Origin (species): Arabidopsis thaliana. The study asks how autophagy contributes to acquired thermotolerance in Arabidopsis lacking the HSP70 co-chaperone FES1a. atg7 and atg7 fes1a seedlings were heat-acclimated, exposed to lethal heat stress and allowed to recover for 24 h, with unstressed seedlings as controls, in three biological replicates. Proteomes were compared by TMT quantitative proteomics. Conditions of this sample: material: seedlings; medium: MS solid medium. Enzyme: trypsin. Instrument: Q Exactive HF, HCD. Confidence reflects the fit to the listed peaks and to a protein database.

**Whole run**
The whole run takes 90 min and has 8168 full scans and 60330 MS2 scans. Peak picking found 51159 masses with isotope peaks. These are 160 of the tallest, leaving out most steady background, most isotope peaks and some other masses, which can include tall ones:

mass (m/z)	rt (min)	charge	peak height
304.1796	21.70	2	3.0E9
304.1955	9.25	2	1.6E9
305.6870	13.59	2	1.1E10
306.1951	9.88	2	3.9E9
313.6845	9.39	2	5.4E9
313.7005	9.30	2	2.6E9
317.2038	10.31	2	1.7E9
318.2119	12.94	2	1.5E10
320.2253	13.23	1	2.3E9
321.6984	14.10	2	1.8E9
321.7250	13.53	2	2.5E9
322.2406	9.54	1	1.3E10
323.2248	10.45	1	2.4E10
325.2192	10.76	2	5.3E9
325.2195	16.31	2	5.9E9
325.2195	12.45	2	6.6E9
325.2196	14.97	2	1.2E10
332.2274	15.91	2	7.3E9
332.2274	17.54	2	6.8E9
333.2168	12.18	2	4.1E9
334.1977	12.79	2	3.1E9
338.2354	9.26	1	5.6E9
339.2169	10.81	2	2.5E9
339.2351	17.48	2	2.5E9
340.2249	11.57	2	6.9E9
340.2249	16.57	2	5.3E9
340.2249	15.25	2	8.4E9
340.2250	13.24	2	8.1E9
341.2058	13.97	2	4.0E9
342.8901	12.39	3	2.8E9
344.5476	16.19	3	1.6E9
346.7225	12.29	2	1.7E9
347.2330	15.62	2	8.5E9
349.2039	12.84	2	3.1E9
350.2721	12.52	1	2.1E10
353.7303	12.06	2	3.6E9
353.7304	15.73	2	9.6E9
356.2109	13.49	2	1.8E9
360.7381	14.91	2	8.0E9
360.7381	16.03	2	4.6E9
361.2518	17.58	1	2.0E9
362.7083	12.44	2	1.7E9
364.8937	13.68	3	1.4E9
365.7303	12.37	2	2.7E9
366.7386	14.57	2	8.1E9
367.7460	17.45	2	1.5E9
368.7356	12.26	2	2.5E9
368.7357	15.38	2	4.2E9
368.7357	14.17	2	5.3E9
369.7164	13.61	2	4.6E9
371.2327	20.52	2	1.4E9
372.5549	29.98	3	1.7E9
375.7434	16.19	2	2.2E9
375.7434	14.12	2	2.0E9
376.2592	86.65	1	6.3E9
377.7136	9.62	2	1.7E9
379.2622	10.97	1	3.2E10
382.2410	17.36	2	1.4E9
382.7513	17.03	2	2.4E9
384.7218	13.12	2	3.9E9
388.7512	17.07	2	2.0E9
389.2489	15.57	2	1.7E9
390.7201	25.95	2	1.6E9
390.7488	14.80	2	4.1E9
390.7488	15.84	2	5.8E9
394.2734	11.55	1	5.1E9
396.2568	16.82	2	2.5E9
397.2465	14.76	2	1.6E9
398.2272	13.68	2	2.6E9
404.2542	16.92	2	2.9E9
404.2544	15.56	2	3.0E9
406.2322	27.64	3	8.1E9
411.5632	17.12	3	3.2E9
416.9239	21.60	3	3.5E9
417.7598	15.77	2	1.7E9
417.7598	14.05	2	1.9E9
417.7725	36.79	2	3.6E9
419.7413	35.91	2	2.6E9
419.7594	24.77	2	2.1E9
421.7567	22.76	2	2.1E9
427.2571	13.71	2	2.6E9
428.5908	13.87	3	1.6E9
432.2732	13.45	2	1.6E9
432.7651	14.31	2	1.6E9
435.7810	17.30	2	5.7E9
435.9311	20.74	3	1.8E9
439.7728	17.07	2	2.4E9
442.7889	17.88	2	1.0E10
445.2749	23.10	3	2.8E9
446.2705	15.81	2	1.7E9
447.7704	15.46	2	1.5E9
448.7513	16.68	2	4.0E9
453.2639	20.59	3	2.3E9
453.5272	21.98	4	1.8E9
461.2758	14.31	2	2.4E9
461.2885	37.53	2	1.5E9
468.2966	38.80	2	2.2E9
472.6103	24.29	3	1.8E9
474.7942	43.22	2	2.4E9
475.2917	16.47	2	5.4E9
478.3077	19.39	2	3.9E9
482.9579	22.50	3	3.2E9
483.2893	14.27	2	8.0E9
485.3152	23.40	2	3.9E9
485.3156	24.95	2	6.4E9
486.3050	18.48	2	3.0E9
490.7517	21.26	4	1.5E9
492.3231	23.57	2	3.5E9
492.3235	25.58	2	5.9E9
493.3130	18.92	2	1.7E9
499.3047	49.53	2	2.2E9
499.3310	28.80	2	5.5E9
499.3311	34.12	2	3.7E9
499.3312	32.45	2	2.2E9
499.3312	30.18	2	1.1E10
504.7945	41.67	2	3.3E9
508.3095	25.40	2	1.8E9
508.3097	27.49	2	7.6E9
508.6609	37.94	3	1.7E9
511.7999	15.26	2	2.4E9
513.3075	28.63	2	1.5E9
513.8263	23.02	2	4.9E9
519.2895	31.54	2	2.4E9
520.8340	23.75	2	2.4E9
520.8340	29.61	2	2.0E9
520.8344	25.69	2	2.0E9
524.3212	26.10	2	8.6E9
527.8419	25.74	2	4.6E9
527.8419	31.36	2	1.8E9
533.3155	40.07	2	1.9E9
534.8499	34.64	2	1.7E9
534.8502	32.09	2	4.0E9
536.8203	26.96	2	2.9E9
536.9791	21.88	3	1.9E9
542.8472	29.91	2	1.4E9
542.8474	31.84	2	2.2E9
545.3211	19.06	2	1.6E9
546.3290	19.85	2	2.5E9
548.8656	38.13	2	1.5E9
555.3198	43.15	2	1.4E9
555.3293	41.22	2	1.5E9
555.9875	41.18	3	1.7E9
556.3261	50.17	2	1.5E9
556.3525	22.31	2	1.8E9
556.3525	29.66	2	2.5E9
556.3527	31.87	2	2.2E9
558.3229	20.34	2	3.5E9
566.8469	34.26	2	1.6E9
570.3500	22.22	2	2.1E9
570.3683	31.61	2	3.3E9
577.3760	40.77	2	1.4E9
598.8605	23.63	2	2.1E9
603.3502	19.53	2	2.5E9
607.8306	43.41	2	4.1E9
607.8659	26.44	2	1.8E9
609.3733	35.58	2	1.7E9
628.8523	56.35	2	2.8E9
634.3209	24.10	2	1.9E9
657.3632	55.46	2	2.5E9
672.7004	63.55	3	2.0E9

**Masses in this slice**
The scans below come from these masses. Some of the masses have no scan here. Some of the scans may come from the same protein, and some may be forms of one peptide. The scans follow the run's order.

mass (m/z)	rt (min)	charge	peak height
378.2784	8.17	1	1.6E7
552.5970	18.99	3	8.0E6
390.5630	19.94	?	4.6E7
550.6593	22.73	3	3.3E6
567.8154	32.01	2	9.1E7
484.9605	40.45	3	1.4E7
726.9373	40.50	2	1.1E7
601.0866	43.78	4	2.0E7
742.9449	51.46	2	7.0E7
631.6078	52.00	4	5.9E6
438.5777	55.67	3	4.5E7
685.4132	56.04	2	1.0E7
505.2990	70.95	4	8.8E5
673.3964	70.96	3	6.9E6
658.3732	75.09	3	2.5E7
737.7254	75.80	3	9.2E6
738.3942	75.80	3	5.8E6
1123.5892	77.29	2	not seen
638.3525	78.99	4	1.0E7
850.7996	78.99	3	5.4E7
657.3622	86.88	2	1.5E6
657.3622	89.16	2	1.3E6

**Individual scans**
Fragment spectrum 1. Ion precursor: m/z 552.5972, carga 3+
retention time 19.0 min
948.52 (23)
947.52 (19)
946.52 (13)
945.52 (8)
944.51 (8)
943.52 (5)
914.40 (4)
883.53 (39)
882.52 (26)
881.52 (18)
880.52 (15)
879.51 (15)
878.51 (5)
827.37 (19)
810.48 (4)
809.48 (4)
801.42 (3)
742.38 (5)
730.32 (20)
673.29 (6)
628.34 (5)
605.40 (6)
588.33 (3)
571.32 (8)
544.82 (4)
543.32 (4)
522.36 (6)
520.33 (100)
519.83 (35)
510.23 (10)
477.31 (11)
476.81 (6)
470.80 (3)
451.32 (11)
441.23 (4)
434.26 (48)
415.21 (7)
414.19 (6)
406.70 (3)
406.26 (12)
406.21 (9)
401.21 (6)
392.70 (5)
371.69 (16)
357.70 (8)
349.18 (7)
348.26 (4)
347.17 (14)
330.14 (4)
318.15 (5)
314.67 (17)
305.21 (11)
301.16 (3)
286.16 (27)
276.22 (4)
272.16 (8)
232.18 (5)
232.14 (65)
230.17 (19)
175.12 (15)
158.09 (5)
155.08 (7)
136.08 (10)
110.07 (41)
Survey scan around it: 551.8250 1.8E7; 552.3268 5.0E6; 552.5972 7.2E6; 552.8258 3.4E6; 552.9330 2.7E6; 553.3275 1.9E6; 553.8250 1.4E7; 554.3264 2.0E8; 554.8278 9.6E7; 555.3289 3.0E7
Peak annotations:
- 175.12: y1 +R
- 232.14: y2 +G
- 347.17: y3 +D
- 510.23: y4 +Y
- 673.29: y5 +Y
- 730.32: y6 +G
- 827.37: y7 +P
- 414.19: y7(2+)
- 914.40: y8 +S
- 434.26: b1 +(tmtpro)-E
- 571.32: b2 +H
- 286.16: b2(2+)
- 628.34: b3 +G
- 314.67: b3(2+)
- 742.38: b4 +N
- 371.69: b4(2+)
- 415.21: b5(2+) +S
- 158.09: y1-17
- 330.14: y3-17
- 406.21: b5-18(2+)
- 406.70: b5-17(2+)
- 406.26: a1
- 543.32: a2
- 155.08: int(PG)
- 318.15: int(PGY)
- 110.07: immonium H
- 136.08: immonium Y
- 305.21: intact tag
Putative IDs:
1. (tmtpro)-EHGNSPGYYDGR | 99%
From: Ribulose bisphosphate carboxylase small subunit 1A, chloroplastic (RBCS-1A, P10795)

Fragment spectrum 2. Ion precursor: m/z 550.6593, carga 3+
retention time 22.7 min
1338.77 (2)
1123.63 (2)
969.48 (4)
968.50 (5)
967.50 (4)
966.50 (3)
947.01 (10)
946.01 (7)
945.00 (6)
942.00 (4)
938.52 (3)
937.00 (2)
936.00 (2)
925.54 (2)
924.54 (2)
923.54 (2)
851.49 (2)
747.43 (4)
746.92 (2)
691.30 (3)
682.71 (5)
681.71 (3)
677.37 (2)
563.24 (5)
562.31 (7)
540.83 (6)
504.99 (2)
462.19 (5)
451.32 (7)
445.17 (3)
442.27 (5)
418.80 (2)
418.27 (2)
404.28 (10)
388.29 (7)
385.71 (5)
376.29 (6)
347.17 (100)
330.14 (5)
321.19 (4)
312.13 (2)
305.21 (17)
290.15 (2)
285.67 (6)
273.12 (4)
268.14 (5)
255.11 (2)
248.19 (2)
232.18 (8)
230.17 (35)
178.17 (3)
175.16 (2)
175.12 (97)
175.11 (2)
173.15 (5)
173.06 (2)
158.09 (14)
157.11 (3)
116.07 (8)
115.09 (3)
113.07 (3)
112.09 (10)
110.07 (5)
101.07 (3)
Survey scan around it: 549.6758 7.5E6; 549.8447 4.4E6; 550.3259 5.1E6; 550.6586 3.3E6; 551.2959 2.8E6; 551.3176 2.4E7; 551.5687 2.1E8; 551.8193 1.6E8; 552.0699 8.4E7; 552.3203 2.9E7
Peak annotations: nothing assigned
Putative IDs: not identified

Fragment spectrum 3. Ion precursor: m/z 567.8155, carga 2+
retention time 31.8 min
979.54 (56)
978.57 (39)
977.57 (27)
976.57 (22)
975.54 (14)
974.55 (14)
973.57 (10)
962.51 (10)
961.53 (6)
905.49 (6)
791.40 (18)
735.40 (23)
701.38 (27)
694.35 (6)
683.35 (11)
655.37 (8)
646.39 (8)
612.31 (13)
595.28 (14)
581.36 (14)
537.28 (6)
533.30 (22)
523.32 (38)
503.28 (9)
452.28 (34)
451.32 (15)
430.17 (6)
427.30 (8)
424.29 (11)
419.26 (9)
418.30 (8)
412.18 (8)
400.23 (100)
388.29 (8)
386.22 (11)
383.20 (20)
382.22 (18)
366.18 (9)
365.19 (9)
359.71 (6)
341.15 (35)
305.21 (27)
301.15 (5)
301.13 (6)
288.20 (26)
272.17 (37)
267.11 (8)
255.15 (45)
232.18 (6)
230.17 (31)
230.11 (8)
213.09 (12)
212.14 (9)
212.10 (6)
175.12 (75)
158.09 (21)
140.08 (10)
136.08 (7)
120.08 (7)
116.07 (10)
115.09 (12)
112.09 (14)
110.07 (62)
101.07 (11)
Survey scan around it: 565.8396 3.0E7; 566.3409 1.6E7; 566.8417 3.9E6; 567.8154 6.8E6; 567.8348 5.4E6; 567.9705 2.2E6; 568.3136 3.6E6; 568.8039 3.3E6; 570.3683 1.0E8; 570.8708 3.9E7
Peak annotations:
- 175.12: y1 +R
- 272.17: y2 +P
- 400.23: y3 +Q
- 612.31: y5 +PD
- 683.35: y6 +A
- 452.28: b1 +(tmtpro)-F
- 523.32: b2 +A
- 735.40: b4 +PD
- 158.09: y1-17
- 255.15: y2-17
- 382.22: y3-18
- 383.20: y3-17
- 595.28: y5-17
- 424.29: a1
- 341.15: int(PDQ)
- 412.18: int(APDQ)
- 101.07: immonium Q
- 112.09: immonium R-17
- 120.08: immonium F
- 305.21: intact tag
Putative IDs:
1. (tmtpro)-FAPDQPR | 99%
From: Acetolactate synthase, chloroplastic (ALS, P17597)

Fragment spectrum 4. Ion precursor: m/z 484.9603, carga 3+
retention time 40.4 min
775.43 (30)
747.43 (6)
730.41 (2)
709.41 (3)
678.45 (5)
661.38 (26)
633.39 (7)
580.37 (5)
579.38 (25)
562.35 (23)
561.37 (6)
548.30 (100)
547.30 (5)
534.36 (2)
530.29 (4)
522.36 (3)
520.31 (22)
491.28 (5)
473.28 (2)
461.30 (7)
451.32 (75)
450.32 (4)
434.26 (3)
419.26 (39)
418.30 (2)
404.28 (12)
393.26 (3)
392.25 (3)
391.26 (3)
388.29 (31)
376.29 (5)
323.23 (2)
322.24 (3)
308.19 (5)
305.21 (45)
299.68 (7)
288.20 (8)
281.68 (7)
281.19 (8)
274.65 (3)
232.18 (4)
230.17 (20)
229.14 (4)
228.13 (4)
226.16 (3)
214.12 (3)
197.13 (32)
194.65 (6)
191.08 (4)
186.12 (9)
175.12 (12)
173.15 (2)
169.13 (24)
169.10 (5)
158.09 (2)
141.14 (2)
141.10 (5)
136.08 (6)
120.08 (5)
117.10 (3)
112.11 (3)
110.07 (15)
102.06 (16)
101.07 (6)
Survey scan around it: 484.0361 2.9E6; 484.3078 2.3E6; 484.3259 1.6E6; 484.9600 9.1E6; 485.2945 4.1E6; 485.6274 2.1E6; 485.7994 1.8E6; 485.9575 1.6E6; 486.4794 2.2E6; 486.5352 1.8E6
Peak annotations:
- 451.32: y1 +K(tmtpro)
- 226.16: y1(2+)
- 579.38: y2 +Q
- 678.45: y3 +V
- 419.26: b1 +(tmtpro)-N
- 548.30: b2 +E
- 661.38: b3 +L
- 775.43: b4 +N
- 561.37: y2-18
- 562.35: y2-17
- 281.68: y2-17(2+)
- 530.29: b2-18
- 391.26: a1
- 520.31: a2
- 633.39: a3
- 747.43: a4
- 186.12: int(NV-28)
- 214.12: int(NV)
- 228.13: int(LN)
- 101.07: immonium Q
- 102.06: immonium E
- 305.21: intact tag
Putative IDs:
1. (tmtpro)-NELNVQK(tmtpro) | 99%
From: Acetolactate synthase, chloroplastic (ALS, P17597)

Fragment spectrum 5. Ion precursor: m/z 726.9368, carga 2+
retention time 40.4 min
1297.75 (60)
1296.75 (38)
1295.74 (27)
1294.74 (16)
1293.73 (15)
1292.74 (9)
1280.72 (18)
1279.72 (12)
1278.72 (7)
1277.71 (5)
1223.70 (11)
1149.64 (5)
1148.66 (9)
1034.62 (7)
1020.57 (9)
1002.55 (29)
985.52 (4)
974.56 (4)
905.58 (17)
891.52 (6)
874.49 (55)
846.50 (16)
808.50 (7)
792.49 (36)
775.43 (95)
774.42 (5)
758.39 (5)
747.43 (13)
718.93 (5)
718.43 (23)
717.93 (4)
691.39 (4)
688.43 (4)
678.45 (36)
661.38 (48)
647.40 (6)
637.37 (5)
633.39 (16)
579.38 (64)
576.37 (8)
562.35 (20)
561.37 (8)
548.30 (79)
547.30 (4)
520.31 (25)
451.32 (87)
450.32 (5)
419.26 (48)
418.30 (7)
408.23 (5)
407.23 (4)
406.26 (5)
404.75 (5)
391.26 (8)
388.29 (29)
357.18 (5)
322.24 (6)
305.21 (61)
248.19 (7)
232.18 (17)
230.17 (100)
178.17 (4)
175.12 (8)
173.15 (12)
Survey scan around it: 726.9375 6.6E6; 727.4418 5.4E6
The same neutral mass as scan 4, in a different charge state and at about the same time. Recurring here: scan 4's b1, b2, b3, b4, y1, y2 and y3.
Peak annotations:
- 451.32: y1 +K(tmtpro)
- 579.38: y2 +Q
- 678.45: y3 +V
- 792.49: y4 +N
- 905.58: y5 +L
- 1034.62: y6 +E
- 419.26: b1 +(tmtpro)-N
- 548.30: b2 +E
- 661.38: b3 +L
- 775.43: b4 +N
- 874.49: b5 +V
- 1002.55: b6 +Q
- 561.37: y2-18
- 562.35: y2-17
- 758.39: b4-17
- 985.52: b6-17
- 391.26: a1
- 520.31: a2
- 633.39: a3
- 747.43: a4
- 846.50: a5
- 974.56: a6
- 717.93: parent-18(2+)
- 357.18: int(ELN)
- 305.21: intact tag
Putative IDs:
1. (tmtpro)-NELNVQK(tmtpro) | 99%
From: Acetolactate synthase, chloroplastic (ALS, P17597)

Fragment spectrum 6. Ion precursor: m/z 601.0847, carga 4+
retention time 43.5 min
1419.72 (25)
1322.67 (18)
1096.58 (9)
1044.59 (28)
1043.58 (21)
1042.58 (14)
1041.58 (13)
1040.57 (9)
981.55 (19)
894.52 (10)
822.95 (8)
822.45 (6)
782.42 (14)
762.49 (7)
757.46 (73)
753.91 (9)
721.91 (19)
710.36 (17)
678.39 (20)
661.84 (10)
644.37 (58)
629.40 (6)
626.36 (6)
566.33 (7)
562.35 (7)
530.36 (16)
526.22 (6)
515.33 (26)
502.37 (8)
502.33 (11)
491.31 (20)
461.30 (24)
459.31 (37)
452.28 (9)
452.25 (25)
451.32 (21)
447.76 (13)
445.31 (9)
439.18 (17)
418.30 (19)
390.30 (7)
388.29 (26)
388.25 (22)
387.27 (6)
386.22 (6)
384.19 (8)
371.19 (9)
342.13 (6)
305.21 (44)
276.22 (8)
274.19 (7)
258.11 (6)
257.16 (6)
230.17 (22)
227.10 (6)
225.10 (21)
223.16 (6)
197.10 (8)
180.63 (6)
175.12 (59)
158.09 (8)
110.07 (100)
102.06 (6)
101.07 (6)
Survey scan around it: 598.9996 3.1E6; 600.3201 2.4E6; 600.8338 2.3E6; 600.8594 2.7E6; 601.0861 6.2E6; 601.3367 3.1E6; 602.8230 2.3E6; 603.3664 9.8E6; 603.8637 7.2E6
Peak annotations:
- 175.12: y1 +R
- 274.19: y2 +V
- 387.27: y3 +I
- 515.33: y4 +Q
- 644.37: y5 +E
- 757.46: y6 +L
- 894.52: y7 +H
- 447.76: y7(2+)
- 981.55: y8 +S
- 1096.58: y9 +D
- 1322.67: y11 +PE
- 661.84: y11(2+)
- 1419.72: y12 +P
- 710.36: y12(2+)
- 452.25: b1 +(tmtpro)-M(ox)
- 491.31: b3(2+) +PK(tmtpro)
- 753.91: b8(2+)
- 158.09: y1-17
- 257.16: y2-17
- 626.36: y5-18
- 197.10: int(SH-28)
- 225.10: int(SH)
- 227.10: int(PE)
- 258.11: int(EQ)
- 342.13: int(PED)
- 371.19: int(LEQ)
- 439.18: int(PPED)
- 502.37: int(PK(tmtpro)-28)
- 526.22: int(PPEDS)
- 530.36: int(PK(tmtpro))
- 101.07: immonium Q
- 102.06: immonium E
- 110.07: immonium H
- 305.21: intact tag
Putative IDs:
1. (tmtpro)-M(ox)PK(tmtpro)PPEDSHLEQIVR at M+1 | 99%
From: Acetolactate synthase, chloroplastic (ALS, P17597)

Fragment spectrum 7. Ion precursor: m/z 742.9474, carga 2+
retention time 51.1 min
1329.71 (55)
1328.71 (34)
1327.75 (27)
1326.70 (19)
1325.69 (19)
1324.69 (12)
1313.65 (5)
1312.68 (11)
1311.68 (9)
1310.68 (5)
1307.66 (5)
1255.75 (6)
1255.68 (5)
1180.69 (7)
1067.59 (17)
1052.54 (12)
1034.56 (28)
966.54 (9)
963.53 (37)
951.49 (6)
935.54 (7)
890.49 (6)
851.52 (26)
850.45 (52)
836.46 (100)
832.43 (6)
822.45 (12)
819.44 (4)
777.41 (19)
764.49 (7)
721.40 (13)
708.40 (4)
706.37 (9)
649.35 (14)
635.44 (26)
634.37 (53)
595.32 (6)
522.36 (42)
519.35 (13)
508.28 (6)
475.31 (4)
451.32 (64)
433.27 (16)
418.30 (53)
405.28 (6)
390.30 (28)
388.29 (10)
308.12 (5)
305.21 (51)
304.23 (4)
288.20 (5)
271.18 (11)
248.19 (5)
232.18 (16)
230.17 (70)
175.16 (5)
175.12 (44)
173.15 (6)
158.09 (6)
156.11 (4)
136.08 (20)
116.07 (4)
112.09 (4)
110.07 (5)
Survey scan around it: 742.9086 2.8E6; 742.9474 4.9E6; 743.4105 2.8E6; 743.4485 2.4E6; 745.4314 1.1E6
Peak annotations:
- 451.32: y1 +K(tmtpro)
- 522.36: y2 +A
- 635.44: y3 +L
- 764.49: y4 +E
- 851.52: y5 +S
- 966.54: y6 +D
- 1067.59: y7 +T
- 418.30: b1 +(tmtpro)-L
- 519.35: b2 +T
- 634.37: b3 +D
- 721.40: b4 +S
- 850.45: b5 +E
- 963.53: b6 +L
- 1034.56: b7 +A
- 832.43: b5-18
- 390.30: a1
- 822.45: a5
- 935.54: a6
- 305.21: intact tag
Putative IDs:
1. (tmtpro)-LTDSELAK(tmtpro) | 99%
From: Ribulose bisphosphate carboxylase small subunit 1A, chloroplastic (RBCS-1A, P10795)

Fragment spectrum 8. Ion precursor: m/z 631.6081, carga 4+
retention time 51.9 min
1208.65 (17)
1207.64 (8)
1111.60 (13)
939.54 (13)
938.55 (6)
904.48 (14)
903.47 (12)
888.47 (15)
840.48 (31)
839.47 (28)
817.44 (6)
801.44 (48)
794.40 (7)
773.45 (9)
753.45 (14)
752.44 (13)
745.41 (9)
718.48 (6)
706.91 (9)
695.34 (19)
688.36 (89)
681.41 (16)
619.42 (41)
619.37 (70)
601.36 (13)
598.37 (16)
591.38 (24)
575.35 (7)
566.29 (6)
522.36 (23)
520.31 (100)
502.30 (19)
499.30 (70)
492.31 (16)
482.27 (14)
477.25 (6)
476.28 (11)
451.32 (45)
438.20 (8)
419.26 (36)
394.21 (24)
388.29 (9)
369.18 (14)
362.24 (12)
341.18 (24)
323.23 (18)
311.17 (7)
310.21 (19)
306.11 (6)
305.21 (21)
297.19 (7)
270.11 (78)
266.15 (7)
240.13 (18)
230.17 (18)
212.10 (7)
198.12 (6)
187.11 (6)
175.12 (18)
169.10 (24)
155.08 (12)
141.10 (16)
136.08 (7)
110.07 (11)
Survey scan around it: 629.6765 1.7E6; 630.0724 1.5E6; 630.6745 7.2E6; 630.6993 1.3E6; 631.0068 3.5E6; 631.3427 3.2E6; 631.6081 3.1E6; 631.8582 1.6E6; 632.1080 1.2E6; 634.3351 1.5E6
Peak annotations:
- 451.32: y1 +K(tmtpro)
- 522.36: y2 +A
- 619.42: y3 +P
- 310.21: y3(2+)
- 718.48: y4 +V
- 706.91: y11(2+)
- 362.24: b1 +(tmtpro)-G
- 688.36: b5
- 801.44: b6 +I
- 1111.60: b10
- 212.10: int(PGG)
- 240.13: int(PAA)
- 266.15: int(APP)
- 311.17: int(PAAA)
- 394.21: int(PPAQ)
- 566.29: int(PPAQTA)
- 305.21: intact tag
Putative IDs:
1. (tmtpro)-GPGGDIPAAAPPAQTAEVPAK(tmtpro) | 90%
From: Large ribosomal subunit protein eL19y (RPL19C, P49693)
Likely interfering peptide: (tmtpro)-NTVPGDVSAM(ox)VPGGIR/3 at m/z 630.68, with y1 175.12, y5 499.30, b2 520.31, y6 598.37, b3 619.37, y7 745.41, b5 773.45, b6 888.47, y9 903.47

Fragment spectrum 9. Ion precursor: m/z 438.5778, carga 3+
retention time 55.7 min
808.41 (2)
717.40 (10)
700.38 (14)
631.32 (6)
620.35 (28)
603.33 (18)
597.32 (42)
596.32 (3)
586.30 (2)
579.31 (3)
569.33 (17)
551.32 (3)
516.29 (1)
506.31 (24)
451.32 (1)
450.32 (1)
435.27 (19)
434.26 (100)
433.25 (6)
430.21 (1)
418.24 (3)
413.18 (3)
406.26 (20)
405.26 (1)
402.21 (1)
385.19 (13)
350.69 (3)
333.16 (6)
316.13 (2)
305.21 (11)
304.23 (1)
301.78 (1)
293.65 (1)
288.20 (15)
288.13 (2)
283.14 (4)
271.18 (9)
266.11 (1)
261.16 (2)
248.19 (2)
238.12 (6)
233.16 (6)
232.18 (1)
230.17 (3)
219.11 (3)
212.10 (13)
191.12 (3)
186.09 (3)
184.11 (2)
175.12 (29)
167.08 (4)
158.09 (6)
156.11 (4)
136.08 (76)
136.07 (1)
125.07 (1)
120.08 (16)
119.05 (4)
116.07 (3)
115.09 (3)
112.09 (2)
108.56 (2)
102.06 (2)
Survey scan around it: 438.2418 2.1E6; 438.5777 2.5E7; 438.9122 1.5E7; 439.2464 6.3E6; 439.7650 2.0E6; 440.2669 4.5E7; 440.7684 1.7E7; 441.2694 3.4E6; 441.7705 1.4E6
Peak annotations:
- 175.12: y1 +R
- 288.20: y2 +I
- 435.27: y3 +F
- 506.31: y4 +A
- 620.35: y5 +N
- 717.40: y6 +P
- 434.26: b1 +(tmtpro)-E
- 597.32: b2 +Y
- 808.41: b4 +PN
- 158.09: y1-17
- 271.18: y2-17
- 418.24: y3-17
- 603.33: y5-17
- 700.38: y6-17
- 350.69: y6-17(2+)
- 579.31: b2-18
- 406.26: a1
- 569.33: a2
- 184.11: int(PN-28)
- 186.09: int(NA)
- 191.12: int(AF-28)
- 212.10: int(PN)
- 219.11: int(AF)
- 233.16: int(FI-28)
- 261.16: int(FI)
- 283.14: int(PNA)
- 333.16: int(NAF)
- 430.21: int(PNAF)
- 102.06: immonium E
- 112.09: immonium R-17
- 120.08: immonium F
- 136.08: immonium Y
- 305.21: intact tag
Putative IDs:
1. (tmtpro)-EYPNAFIR | 99%
From: Ribulose bisphosphate carboxylase small subunit 1A, chloroplastic (RBCS-1A, P10795)

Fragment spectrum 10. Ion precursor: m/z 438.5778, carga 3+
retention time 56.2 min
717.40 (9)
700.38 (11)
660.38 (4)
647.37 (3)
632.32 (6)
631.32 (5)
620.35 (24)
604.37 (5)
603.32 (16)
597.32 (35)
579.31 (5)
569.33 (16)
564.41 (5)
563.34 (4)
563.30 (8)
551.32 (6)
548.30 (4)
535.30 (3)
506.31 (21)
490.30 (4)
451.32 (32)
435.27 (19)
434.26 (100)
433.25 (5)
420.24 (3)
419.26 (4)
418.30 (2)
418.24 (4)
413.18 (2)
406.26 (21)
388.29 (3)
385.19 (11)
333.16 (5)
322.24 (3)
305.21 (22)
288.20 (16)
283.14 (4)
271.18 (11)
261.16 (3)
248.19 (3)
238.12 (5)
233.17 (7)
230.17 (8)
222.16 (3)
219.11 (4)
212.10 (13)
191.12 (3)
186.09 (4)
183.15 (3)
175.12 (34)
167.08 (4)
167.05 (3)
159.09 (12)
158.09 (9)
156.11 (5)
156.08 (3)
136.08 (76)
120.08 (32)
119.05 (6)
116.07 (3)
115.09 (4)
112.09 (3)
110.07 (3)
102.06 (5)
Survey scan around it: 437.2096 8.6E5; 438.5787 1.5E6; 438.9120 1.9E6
The same precursor as scan 9. The peaks in common include scan 9's b1, b2, y1, y2, y3, y4, y5 and y6.
Peak annotations:
- 175.12: y1 +R
- 288.20: y2 +I
- 435.27: y3 +F
- 506.31: y4 +A
- 620.35: y5 +N
- 717.40: y6 +P
- 434.26: b1 +(tmtpro)-E
- 597.32: b2 +Y
- 158.09: y1-17
- 271.18: y2-17
- 418.24: y3-17
- 603.32: y5-17
- 700.38: y6-17
- 579.31: b2-18
- 406.26: a1
- 569.33: a2
- 186.09: int(NA)
- 191.12: int(AF-28)
- 212.10: int(PN)
- 219.11: int(AF)
- 233.17: int(FI-28)
- 261.16: int(FI)
- 283.14: int(PNA)
- 333.16: int(NAF)
- 102.06: immonium E
- 112.09: immonium R-17
- 120.08: immonium F
- 136.08: immonium Y
- 305.21: intact tag
Putative IDs:
1. (tmtpro)-EYPNAFIR | 99%
From: Ribulose bisphosphate carboxylase small subunit 1A, chloroplastic (RBCS-1A, P10795)

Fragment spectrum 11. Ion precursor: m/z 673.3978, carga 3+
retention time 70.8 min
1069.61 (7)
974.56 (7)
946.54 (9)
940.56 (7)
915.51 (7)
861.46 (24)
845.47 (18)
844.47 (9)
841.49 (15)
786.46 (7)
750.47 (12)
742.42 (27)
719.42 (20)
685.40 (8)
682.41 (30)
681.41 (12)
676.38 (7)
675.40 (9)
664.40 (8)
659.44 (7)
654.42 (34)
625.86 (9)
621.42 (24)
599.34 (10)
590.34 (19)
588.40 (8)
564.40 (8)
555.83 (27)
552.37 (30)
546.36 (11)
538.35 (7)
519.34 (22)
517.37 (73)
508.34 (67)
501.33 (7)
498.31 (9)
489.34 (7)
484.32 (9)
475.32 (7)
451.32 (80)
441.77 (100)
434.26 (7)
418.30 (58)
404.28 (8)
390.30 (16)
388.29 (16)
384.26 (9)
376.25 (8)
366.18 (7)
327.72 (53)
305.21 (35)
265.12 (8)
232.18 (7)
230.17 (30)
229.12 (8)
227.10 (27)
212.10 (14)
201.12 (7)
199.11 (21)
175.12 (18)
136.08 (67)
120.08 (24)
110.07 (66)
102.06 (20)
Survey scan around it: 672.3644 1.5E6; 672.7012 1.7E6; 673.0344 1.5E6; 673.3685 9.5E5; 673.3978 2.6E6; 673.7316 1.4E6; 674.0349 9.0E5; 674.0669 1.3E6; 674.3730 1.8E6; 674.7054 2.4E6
Peak annotations:
- 451.32: y1 +K(tmtpro)
- 508.34: y2 +G
- 621.42: y3 +I
- 750.47: y4 +E
- 418.30: b1 +(tmtpro)-I
- 517.37: b2 +V
- 654.42: b3 +H
- 327.72: b3(2+)
- 384.26: b4(2+) +I
- 441.77: b5(2+) +D
- 498.31: b6(2+) +I
- 555.83: b7(2+) +D
- 599.34: b8(2+) +S
- 590.34: b8-18(2+)
- 625.86: b9-18(2+)
- 390.30: a1
- 201.12: int(ID-28)
- 229.12: int(ID)
- 366.18: int(HID)
- 102.06: immonium E
- 110.07: immonium H
- 305.21: intact tag
Putative IDs:
1. (tmtpro)-IVHIDIDSAEIGK(tmtpro) | 99%
From: Acetolactate synthase, chloroplastic (ALS, P17597)

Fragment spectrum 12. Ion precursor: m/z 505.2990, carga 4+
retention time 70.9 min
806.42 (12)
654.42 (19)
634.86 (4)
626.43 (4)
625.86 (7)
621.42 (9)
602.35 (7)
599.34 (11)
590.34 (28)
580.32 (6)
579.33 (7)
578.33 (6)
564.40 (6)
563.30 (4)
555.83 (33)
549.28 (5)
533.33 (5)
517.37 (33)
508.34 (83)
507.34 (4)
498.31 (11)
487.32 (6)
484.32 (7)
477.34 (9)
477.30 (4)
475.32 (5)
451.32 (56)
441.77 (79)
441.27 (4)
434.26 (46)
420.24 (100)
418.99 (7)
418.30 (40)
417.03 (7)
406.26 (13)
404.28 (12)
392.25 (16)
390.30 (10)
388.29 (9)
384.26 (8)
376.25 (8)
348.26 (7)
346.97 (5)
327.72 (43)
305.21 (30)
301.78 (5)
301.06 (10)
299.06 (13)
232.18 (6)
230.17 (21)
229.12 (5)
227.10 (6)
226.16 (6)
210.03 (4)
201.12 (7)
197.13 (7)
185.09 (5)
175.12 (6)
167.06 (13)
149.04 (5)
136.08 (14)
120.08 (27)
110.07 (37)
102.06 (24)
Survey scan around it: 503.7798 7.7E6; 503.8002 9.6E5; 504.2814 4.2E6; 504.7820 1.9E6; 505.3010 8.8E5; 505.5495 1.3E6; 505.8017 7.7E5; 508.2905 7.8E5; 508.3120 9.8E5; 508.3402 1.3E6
The same neutral mass as scan 11, in a different charge state and at about the same time. Shared peaks include scan 11's b4(2+), b5(2+), b6(2+), b7(2+), b8(2+), y1, y2 and y3.
Peak annotations:
- 451.32: y1 +K(tmtpro)
- 226.16: y1(2+)
- 508.34: y2 +G
- 621.42: y3 +I
- 418.30: b1 +(tmtpro)-I
- 517.37: b2 +V
- 654.42: b3 +H
- 327.72: b3(2+)
- 384.26: b4(2+) +I
- 441.77: b5(2+) +D
- 498.31: b6(2+) +I
- 555.83: b7(2+) +D
- 599.34: b8(2+) +S
- 634.86: b9(2+) +A
- 590.34: b8-18(2+)
- 625.86: b9-18(2+)
- 390.30: a1
- 626.43: a3
- 201.12: int(ID-28)
- 229.12: int(ID)
- 102.06: immonium E
- 110.07: immonium H
- 305.21: intact tag
Putative IDs:
1. (tmtpro)-IVHIDIDSAEIGK(tmtpro) | 99%
From: Acetolactate synthase, chloroplastic (ALS, P17597)

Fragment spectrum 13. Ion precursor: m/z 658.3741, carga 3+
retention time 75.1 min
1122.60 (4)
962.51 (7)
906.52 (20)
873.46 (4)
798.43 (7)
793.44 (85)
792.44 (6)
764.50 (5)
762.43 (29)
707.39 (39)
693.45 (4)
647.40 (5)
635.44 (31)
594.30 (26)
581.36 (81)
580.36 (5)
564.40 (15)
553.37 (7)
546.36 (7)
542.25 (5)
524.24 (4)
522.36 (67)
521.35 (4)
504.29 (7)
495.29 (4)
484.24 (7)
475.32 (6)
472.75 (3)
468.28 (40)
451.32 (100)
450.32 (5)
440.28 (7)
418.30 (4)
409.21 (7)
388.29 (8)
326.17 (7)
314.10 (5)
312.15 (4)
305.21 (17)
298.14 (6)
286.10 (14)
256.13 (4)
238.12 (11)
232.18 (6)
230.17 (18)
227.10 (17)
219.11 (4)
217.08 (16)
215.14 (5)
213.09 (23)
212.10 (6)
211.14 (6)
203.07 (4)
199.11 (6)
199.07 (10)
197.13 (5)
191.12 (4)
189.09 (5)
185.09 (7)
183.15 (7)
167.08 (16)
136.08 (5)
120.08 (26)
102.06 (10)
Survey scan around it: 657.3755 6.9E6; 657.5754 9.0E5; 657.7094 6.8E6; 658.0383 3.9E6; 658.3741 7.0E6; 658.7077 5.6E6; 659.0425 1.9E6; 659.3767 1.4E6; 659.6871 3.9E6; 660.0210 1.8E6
Against scan 7, the neutral mass is about 488.22 Da heavier. Shared peaks include that scan's y1, y2 and y3. Moved by the same mass: scan 7's b1 to 906.52 (b5 here), b3 to 1122.60 (b7 here).
Peak annotations:
- 451.32: y1 +K(tmtpro)
- 522.36: y2 +A
- 635.44: y3 +L
- 468.28: b1 +(tmtpro)-Y
- 581.36: b2 +L
- 793.44: b4 +PD
- 906.52: b5 +L
- 1122.60: b7 +TD
- 440.28: a1
- 553.37: a2
- 183.15: int(LP-28)
- 185.09: int(PD-28)
- 189.09: int(TD-28)
- 197.13: int(LT-18)
- 199.07: int(TD-18)
- 203.07: int(DS)
- 211.14: int(LP)
- 213.09: int(PD)
- 215.14: int(LT)
- 217.08: int(TD)
- 326.17: int(LPD)
- 542.25: int(PDLTD)
- 102.06: immonium E
- 136.08: immonium Y
- 305.21: intact tag
Putative IDs:
1. (tmtpro)-YLPDLTDSELAK(tmtpro) | 99%
From: Ribulose bisphosphate carboxylase small subunit 1A, chloroplastic (RBCS-1A, P10795)

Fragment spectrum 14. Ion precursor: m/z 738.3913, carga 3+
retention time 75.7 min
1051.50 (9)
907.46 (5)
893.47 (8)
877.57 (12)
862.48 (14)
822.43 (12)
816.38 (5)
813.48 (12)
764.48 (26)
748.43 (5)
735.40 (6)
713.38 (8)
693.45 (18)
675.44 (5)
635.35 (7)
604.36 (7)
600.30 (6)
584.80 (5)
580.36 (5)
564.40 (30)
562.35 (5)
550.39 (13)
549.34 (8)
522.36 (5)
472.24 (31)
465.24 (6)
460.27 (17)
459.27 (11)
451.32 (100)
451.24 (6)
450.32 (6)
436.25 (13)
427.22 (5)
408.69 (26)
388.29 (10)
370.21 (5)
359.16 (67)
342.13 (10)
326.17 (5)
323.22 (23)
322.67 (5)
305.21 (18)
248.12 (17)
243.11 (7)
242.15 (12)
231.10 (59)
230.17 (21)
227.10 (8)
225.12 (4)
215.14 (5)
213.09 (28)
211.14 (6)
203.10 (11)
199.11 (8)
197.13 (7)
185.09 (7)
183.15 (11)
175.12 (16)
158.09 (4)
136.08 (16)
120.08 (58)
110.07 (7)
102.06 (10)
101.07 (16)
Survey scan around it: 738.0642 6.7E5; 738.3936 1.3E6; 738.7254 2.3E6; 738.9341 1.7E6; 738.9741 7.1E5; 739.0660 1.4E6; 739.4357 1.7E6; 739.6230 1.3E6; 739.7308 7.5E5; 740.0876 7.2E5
Peak annotations:
- 175.12: y1 +R
- 813.48: y7
- 436.25: b1 +(tmtpro)-M
- 549.34: b2 +I
- 822.43: b5 +GTD
- 893.47: b6 +A
- 158.09: y1-17
- 101.07: immonium Q
- 102.06: immonium E
- 120.08: immonium F
- 305.21: intact tag
Putative IDs:
1. (tmtpro)-MIGTDAFQETPIVEVTR at M+2 | 55%
2. (tmtpro)-MIGTDAFQ(deam)ETPIVEVTR at M+1 | 10%
From: Acetolactate synthase, chloroplastic (ALS, P17597), if the peptide is right

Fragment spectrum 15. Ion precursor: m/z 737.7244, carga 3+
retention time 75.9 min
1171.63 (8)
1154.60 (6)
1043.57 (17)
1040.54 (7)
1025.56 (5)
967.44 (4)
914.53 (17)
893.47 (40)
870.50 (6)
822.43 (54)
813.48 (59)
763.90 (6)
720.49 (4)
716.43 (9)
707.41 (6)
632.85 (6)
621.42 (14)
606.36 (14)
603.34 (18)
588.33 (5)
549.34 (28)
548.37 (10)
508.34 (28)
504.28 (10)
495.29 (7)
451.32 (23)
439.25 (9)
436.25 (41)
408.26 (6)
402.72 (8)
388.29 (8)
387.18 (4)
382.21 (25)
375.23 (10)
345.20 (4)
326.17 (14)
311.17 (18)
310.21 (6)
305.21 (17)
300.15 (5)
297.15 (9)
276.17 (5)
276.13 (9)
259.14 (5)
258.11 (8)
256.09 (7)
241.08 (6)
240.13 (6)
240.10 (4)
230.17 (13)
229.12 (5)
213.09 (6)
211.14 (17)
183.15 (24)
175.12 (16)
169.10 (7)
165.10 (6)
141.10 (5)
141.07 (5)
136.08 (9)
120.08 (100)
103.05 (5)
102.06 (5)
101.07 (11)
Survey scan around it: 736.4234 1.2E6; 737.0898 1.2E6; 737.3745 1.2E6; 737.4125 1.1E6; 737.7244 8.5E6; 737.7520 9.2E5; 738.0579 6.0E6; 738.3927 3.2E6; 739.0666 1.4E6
Peak annotations:
- 175.12: y1 +R
- 276.17: y2 +T
- 375.23: y3 +V
- 504.28: y4 +E
- 603.34: y5 +V
- 716.43: y6 +I
- 813.48: y7 +P
- 914.53: y8 +T
- 1043.57: y9 +E
- 1171.63: y10 +Q
- 436.25: b1 +(tmtpro)-M
- 549.34: b2 +I
- 606.36: b3 +G
- 707.41: b4 +T
- 822.43: b5 +D
- 893.47: b6 +A
- 1040.54: b7 +F
- 259.14: y2-17
- 1025.56: y9-18
- 1154.60: y10-17
- 408.26: a1
- 183.15: int(PI-28)
- 211.14: int(PI)
- 229.12: int(VE)
- 240.10: int(QE-18)
- 258.11: int(QE)
- 276.13: int(FQ)
- 310.21: int(PIV)
- 387.18: int(IGTD)
- 439.25: int(PIVE)
- 101.07: immonium Q
- 102.06: immonium E
- 120.08: immonium F
- 305.21: intact tag
Putative IDs:
1. (tmtpro)-MIGTDAFQETPIVEVTR | 99%
From: Acetolactate synthase, chloroplastic (ALS, P17597)

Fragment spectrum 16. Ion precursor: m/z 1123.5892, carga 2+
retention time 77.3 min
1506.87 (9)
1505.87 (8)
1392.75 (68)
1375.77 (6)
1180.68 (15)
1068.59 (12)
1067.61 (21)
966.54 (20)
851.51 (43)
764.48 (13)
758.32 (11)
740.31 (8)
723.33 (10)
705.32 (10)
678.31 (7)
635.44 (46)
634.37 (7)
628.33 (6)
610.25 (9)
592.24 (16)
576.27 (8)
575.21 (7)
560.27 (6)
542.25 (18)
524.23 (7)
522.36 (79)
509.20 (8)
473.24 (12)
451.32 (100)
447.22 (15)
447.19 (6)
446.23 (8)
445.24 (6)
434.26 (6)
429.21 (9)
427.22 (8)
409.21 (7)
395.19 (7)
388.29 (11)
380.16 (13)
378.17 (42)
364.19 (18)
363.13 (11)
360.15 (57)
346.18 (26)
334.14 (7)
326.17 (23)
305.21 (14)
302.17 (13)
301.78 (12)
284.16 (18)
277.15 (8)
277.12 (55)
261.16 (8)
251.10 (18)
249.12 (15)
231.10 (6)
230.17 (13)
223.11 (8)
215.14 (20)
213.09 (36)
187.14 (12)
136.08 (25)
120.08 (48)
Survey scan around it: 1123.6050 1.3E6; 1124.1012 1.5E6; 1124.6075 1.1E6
Against scan 13, the neutral mass is about 273.06 Da heavier. Shared peaks include scan 13's y1, y2 and y3.
Peak annotations:
- 451.32: y1 +K(tmtpro)
- 522.36: y2 +A
- 635.44: y3 +L
- 764.48: y4 +E
- 851.51: y5 +S
- 966.54: y6 +D
- 1180.68: y8 +LT
- 1392.75: y10 +PD
- 277.12: b2 +FE
- 378.17: b3 +T
- 360.15: b3-18
- 473.24: b4-18
- 560.27: b5-18
- 723.33: b6-18
- 249.12: a2
- 187.14: int(TL-28)
- 213.09: int(PD)
- 215.14: int(TL)
- 223.11: int(SY-28)
- 231.10: int(ET)
- 251.10: int(SY)
- 277.15: int(YL)
- 284.16: int(TLS-18)
- 302.17: int(TLS)
- 326.17: int(LPD)
- 346.18: int(LSY-18)
- 364.19: int(LSY)
- 427.22: int(PDLT)
- 120.08: immonium F
- 136.08: immonium Y
- 305.21: intact tag
Putative IDs:
1. FETLSYLPDLTDSELAK(tmtpro) | 99%
From: Ribulose bisphosphate carboxylase small subunit 1A, chloroplastic (RBCS-1A, P10795)

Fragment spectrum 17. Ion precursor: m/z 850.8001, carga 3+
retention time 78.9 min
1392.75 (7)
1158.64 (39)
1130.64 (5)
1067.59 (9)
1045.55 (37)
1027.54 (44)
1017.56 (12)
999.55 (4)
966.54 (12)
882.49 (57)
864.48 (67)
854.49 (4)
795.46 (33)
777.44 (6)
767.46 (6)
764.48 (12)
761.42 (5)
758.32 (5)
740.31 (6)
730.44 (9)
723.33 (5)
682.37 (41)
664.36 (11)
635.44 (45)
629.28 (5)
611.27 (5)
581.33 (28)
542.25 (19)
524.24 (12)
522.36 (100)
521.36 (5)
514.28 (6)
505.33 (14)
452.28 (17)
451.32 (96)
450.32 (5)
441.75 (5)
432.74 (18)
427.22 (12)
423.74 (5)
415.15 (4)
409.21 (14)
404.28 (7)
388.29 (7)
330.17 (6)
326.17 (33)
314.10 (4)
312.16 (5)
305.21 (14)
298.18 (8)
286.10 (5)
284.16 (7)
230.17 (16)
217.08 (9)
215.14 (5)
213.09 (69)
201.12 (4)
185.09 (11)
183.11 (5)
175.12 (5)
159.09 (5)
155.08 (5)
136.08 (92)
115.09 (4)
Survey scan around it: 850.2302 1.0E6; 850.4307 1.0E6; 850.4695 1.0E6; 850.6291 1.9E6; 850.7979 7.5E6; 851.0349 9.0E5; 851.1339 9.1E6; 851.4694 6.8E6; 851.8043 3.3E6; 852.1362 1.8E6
Compared with scan 16, this peptide measures about 304.21 Da heavier. The peaks in common include that scan's y1, y2, y3, y4, y6 and y10. Moved by the same mass: scan 16's b2 to 581.33, b3 to 682.37.
Peak annotations:
- 451.32: y1 +K(tmtpro)
- 522.36: y2 +A
- 635.44: y3 +L
- 764.48: y4 +E
- 966.54: y6 +DS
- 1067.59: y7 +T
- 1392.75: y10 +PDL
- 452.28: b1 +(tmtpro)-F
- 581.33: b2 +E
- 682.37: b3 +T
- 795.46: b4 +L
- 882.49: b5 +S
- 1045.55: b6 +Y
- 1158.64: b7 +L
- 505.33: y2-17
- 664.36: b3-18
- 777.44: b4-18
- 864.48: b5-18
- 1027.54: b6-18
- 767.46: a4
- 854.49: a5
- 1017.56: a6
- 1130.64: a7
- 183.11: int(LS-18)
- 185.09: int(PD-28)
- 201.12: int(LS)
- 213.09: int(PD)
- 215.14: int(TL)
- 217.08: int(TD)
- 312.16: int(DLT-18)
- 326.17: int(LPD)
- 330.17: int(DLT)
- 427.22: int(PDLT)
- 542.25: int(PDLTD)
- 629.28: int(PDLTDS)
- 136.08: immonium Y
- 305.21: intact tag
Putative IDs:
1. (tmtpro)-FETLSYLPDLTDSELAK(tmtpro) | 99%
From: Ribulose bisphosphate carboxylase small subunit 1A, chloroplastic (RBCS-1A, P10795)

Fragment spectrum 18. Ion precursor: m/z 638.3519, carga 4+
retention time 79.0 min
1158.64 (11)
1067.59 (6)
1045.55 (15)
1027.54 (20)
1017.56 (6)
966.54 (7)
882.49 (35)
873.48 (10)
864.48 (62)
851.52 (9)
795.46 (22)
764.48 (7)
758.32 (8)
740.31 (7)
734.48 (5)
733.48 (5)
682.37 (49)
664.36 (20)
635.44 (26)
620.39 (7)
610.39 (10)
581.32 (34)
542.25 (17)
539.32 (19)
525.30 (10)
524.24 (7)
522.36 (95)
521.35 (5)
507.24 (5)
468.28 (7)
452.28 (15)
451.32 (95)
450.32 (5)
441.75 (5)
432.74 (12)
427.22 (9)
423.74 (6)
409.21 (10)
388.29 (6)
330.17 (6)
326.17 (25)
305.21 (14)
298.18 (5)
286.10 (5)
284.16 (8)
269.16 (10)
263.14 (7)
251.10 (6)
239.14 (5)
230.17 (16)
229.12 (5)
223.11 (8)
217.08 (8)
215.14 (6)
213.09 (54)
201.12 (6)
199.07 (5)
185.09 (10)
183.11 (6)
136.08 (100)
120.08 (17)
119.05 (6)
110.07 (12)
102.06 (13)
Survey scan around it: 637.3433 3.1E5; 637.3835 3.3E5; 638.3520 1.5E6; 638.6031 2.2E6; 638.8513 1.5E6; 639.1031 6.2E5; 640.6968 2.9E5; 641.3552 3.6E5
The same neutral mass as scan 17, in a different charge state and at about the same time. The peaks in common include that scan's b6, b7, y1, y2, y3, y4, y6 and y7.
Peak annotations:
- 451.32: y1 +K(tmtpro)
- 522.36: y2 +A
- 635.44: y3 +L
- 764.48: y4 +E
- 851.52: y5 +S
- 966.54: y6 +D
- 1067.59: y7 +T
- 452.28: b1 +(tmtpro)-F
- 581.32: b2 +E
- 682.37: b3 +T
- 795.46: b4 +L
- 882.49: b5 +S
- 1045.55: b6 +Y
- 1158.64: b7 +L
- 525.30: y7-18(2+)
- 664.36: b3-18
- 864.48: b5-18
- 1027.54: b6-18
- 1017.56: a6
- 183.11: int(LS-18)
- 185.09: int(PD-28)
- 199.07: int(TD-18)
- 201.12: int(LS)
- 213.09: int(PD)
- 215.14: int(TL)
- 217.08: int(TD)
- 223.11: int(SY-28)
- 229.12: int(DL)
- 251.10: int(SY)
- 326.17: int(LPD)
- 330.17: int(DLT)
- 427.22: int(PDLT)
- 542.25: int(PDLTD)
- 102.06: immonium E
- 120.08: immonium F
- 136.08: immonium Y
- 305.21: intact tag
Putative IDs:
1. (tmtpro)-FETLSYLPDLTDSELAK(tmtpro) | 99%
From: Ribulose bisphosphate carboxylase small subunit 1A, chloroplastic (RBCS-1A, P10795)

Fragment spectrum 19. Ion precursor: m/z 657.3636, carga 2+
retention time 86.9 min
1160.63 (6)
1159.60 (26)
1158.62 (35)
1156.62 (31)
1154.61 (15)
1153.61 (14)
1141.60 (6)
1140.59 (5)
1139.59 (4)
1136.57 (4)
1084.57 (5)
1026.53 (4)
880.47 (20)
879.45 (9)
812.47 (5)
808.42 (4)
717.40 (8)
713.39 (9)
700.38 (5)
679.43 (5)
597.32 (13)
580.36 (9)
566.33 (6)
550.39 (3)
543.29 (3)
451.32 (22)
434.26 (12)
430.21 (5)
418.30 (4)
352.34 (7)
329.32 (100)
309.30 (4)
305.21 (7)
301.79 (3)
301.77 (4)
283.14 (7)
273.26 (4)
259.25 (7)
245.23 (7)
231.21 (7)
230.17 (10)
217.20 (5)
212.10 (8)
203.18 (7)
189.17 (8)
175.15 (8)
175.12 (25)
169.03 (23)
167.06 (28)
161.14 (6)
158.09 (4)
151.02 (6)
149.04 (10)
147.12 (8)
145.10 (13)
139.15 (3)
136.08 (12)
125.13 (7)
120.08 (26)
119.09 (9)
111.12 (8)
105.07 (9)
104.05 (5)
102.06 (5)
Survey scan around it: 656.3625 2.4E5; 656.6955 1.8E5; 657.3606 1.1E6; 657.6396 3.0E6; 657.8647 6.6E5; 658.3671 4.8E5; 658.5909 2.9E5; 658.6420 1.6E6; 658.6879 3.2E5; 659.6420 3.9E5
The same neutral mass as scan 9, in a different charge state, but 31 min later. Recurring here: scan 9's b1, b2, b4, y1 and y6.
Peak annotations:
- 175.12: y1 +R
- 717.40: y6
- 880.47: y7 +Y
- 434.26: b1 +(tmtpro)-E
- 597.32: b2 +Y
- 808.42: b4 +PN
- 879.45: b5 +A
- 158.09: y1-17
- 700.38: y6-17
- 283.14: int(PNA)
- 430.21: int(PNAF)
- 543.29: int(PNAFI)
- 102.06: immonium E
- 120.08: immonium F
- 136.08: immonium Y
- 305.21: intact tag
Putative IDs:
1. (tmtpro)-EYPNAFIR | 99%
From: Ribulose bisphosphate carboxylase small subunit 1A, chloroplastic (RBCS-1A, P10795)

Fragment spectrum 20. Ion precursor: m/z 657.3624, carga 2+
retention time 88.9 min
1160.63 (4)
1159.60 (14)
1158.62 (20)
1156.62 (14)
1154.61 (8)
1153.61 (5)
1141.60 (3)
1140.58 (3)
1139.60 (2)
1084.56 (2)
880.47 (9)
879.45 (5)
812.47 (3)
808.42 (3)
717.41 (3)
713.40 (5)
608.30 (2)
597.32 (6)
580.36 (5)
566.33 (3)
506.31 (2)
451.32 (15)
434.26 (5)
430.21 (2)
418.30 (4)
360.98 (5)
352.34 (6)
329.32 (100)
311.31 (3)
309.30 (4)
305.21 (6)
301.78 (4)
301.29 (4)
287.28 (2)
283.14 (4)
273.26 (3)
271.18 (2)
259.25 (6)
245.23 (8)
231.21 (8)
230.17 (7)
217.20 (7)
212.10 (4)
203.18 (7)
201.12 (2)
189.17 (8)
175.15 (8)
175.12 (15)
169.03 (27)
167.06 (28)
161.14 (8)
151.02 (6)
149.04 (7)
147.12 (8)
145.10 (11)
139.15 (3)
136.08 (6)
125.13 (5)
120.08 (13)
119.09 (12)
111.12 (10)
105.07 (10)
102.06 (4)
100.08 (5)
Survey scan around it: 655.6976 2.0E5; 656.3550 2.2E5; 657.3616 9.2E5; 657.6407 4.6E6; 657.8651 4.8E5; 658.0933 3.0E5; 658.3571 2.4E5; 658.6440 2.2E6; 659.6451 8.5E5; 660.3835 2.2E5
Same neutral mass as scan 9, at another charge, but 33 min later. Shared peaks include scan 9's b1, b2, b4, y1, y4 and y6.
Peak annotations:
- 175.12: y1 +R
- 506.31: y4 +AFI
- 717.41: y6 +PN
- 880.47: y7 +Y
- 434.26: b1 +(tmtpro)-E
- 597.32: b2 +Y
- 808.42: b4 +PN
- 879.45: b5 +A
- 271.18: y2-17
- 102.06: immonium E
- 120.08: immonium F
- 136.08: immonium Y
- 305.21: intact tag
Putative IDs:
1. (tmtpro)-EYPNAFIR | 90%
From: Ribulose bisphosphate carboxylase small subunit 1A, chloroplastic (RBCS-1A, P10795)

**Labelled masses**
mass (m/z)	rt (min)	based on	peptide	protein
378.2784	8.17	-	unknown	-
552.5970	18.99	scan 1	(tmtpro)-EHGNSPGYYDGR	RBCS-1A
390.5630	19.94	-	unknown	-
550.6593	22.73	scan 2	unknown	-
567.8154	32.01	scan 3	(tmtpro)-FAPDQPR	ALS
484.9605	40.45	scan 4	(tmtpro)-NELNVQK(tmtpro)	ALS
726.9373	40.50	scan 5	(tmtpro)-NELNVQK(tmtpro)	ALS
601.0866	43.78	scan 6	(tmtpro)-M(ox)PK(tmtpro)PPEDSHLEQIVR at M+1	ALS
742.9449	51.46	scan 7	(tmtpro)-LTDSELAK(tmtpro)	RBCS-1A
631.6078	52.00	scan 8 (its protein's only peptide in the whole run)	(tmtpro)-GPGGDIPAAAPPAQTAEVPAK(tmtpro)	RPL19C (rests on one peptide)
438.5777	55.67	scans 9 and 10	(tmtpro)-EYPNAFIR	RBCS-1A
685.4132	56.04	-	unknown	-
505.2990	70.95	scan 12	(tmtpro)-IVHIDIDSAEIGK(tmtpro)	ALS
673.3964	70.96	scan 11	(tmtpro)-IVHIDIDSAEIGK(tmtpro)	ALS
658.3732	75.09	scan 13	(tmtpro)-YLPDLTDSELAK(tmtpro)	RBCS-1A
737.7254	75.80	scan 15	(tmtpro)-MIGTDAFQETPIVEVTR	ALS
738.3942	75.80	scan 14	(tmtpro)-MIGTDAFQETPIVEVTR at M+2 (uncertain)	ALS, if the peptide is right
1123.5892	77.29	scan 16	FETLSYLPDLTDSELAK(tmtpro)	RBCS-1A
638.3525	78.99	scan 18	(tmtpro)-FETLSYLPDLTDSELAK(tmtpro)	RBCS-1A
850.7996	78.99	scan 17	(tmtpro)-FETLSYLPDLTDSELAK(tmtpro)	RBCS-1A
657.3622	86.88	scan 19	(tmtpro)-EYPNAFIR	RBCS-1A
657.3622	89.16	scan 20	(tmtpro)-EYPNAFIR	RBCS-1A

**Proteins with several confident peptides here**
- Scans 1, 7, 9, 10, 13, 16, 17, 18, 19 and 20: 5 peptides of Ribulose bisphosphate carboxylase small subunit 1A, chloroplastic (RBCS-1A, P10795). These scans cover residues 67-83, 109-120 and 148-155 of its 180 residues.
- Scans 3, 4, 5, 6, 11, 12 and 15: 5 peptides of Acetolactate synthase, chloroplastic (ALS, P17597). These scans cover residues 91-97, 200-216, 280-294, 391-403 and 442-448 of its 670 residues. Scan 14 may belong here too.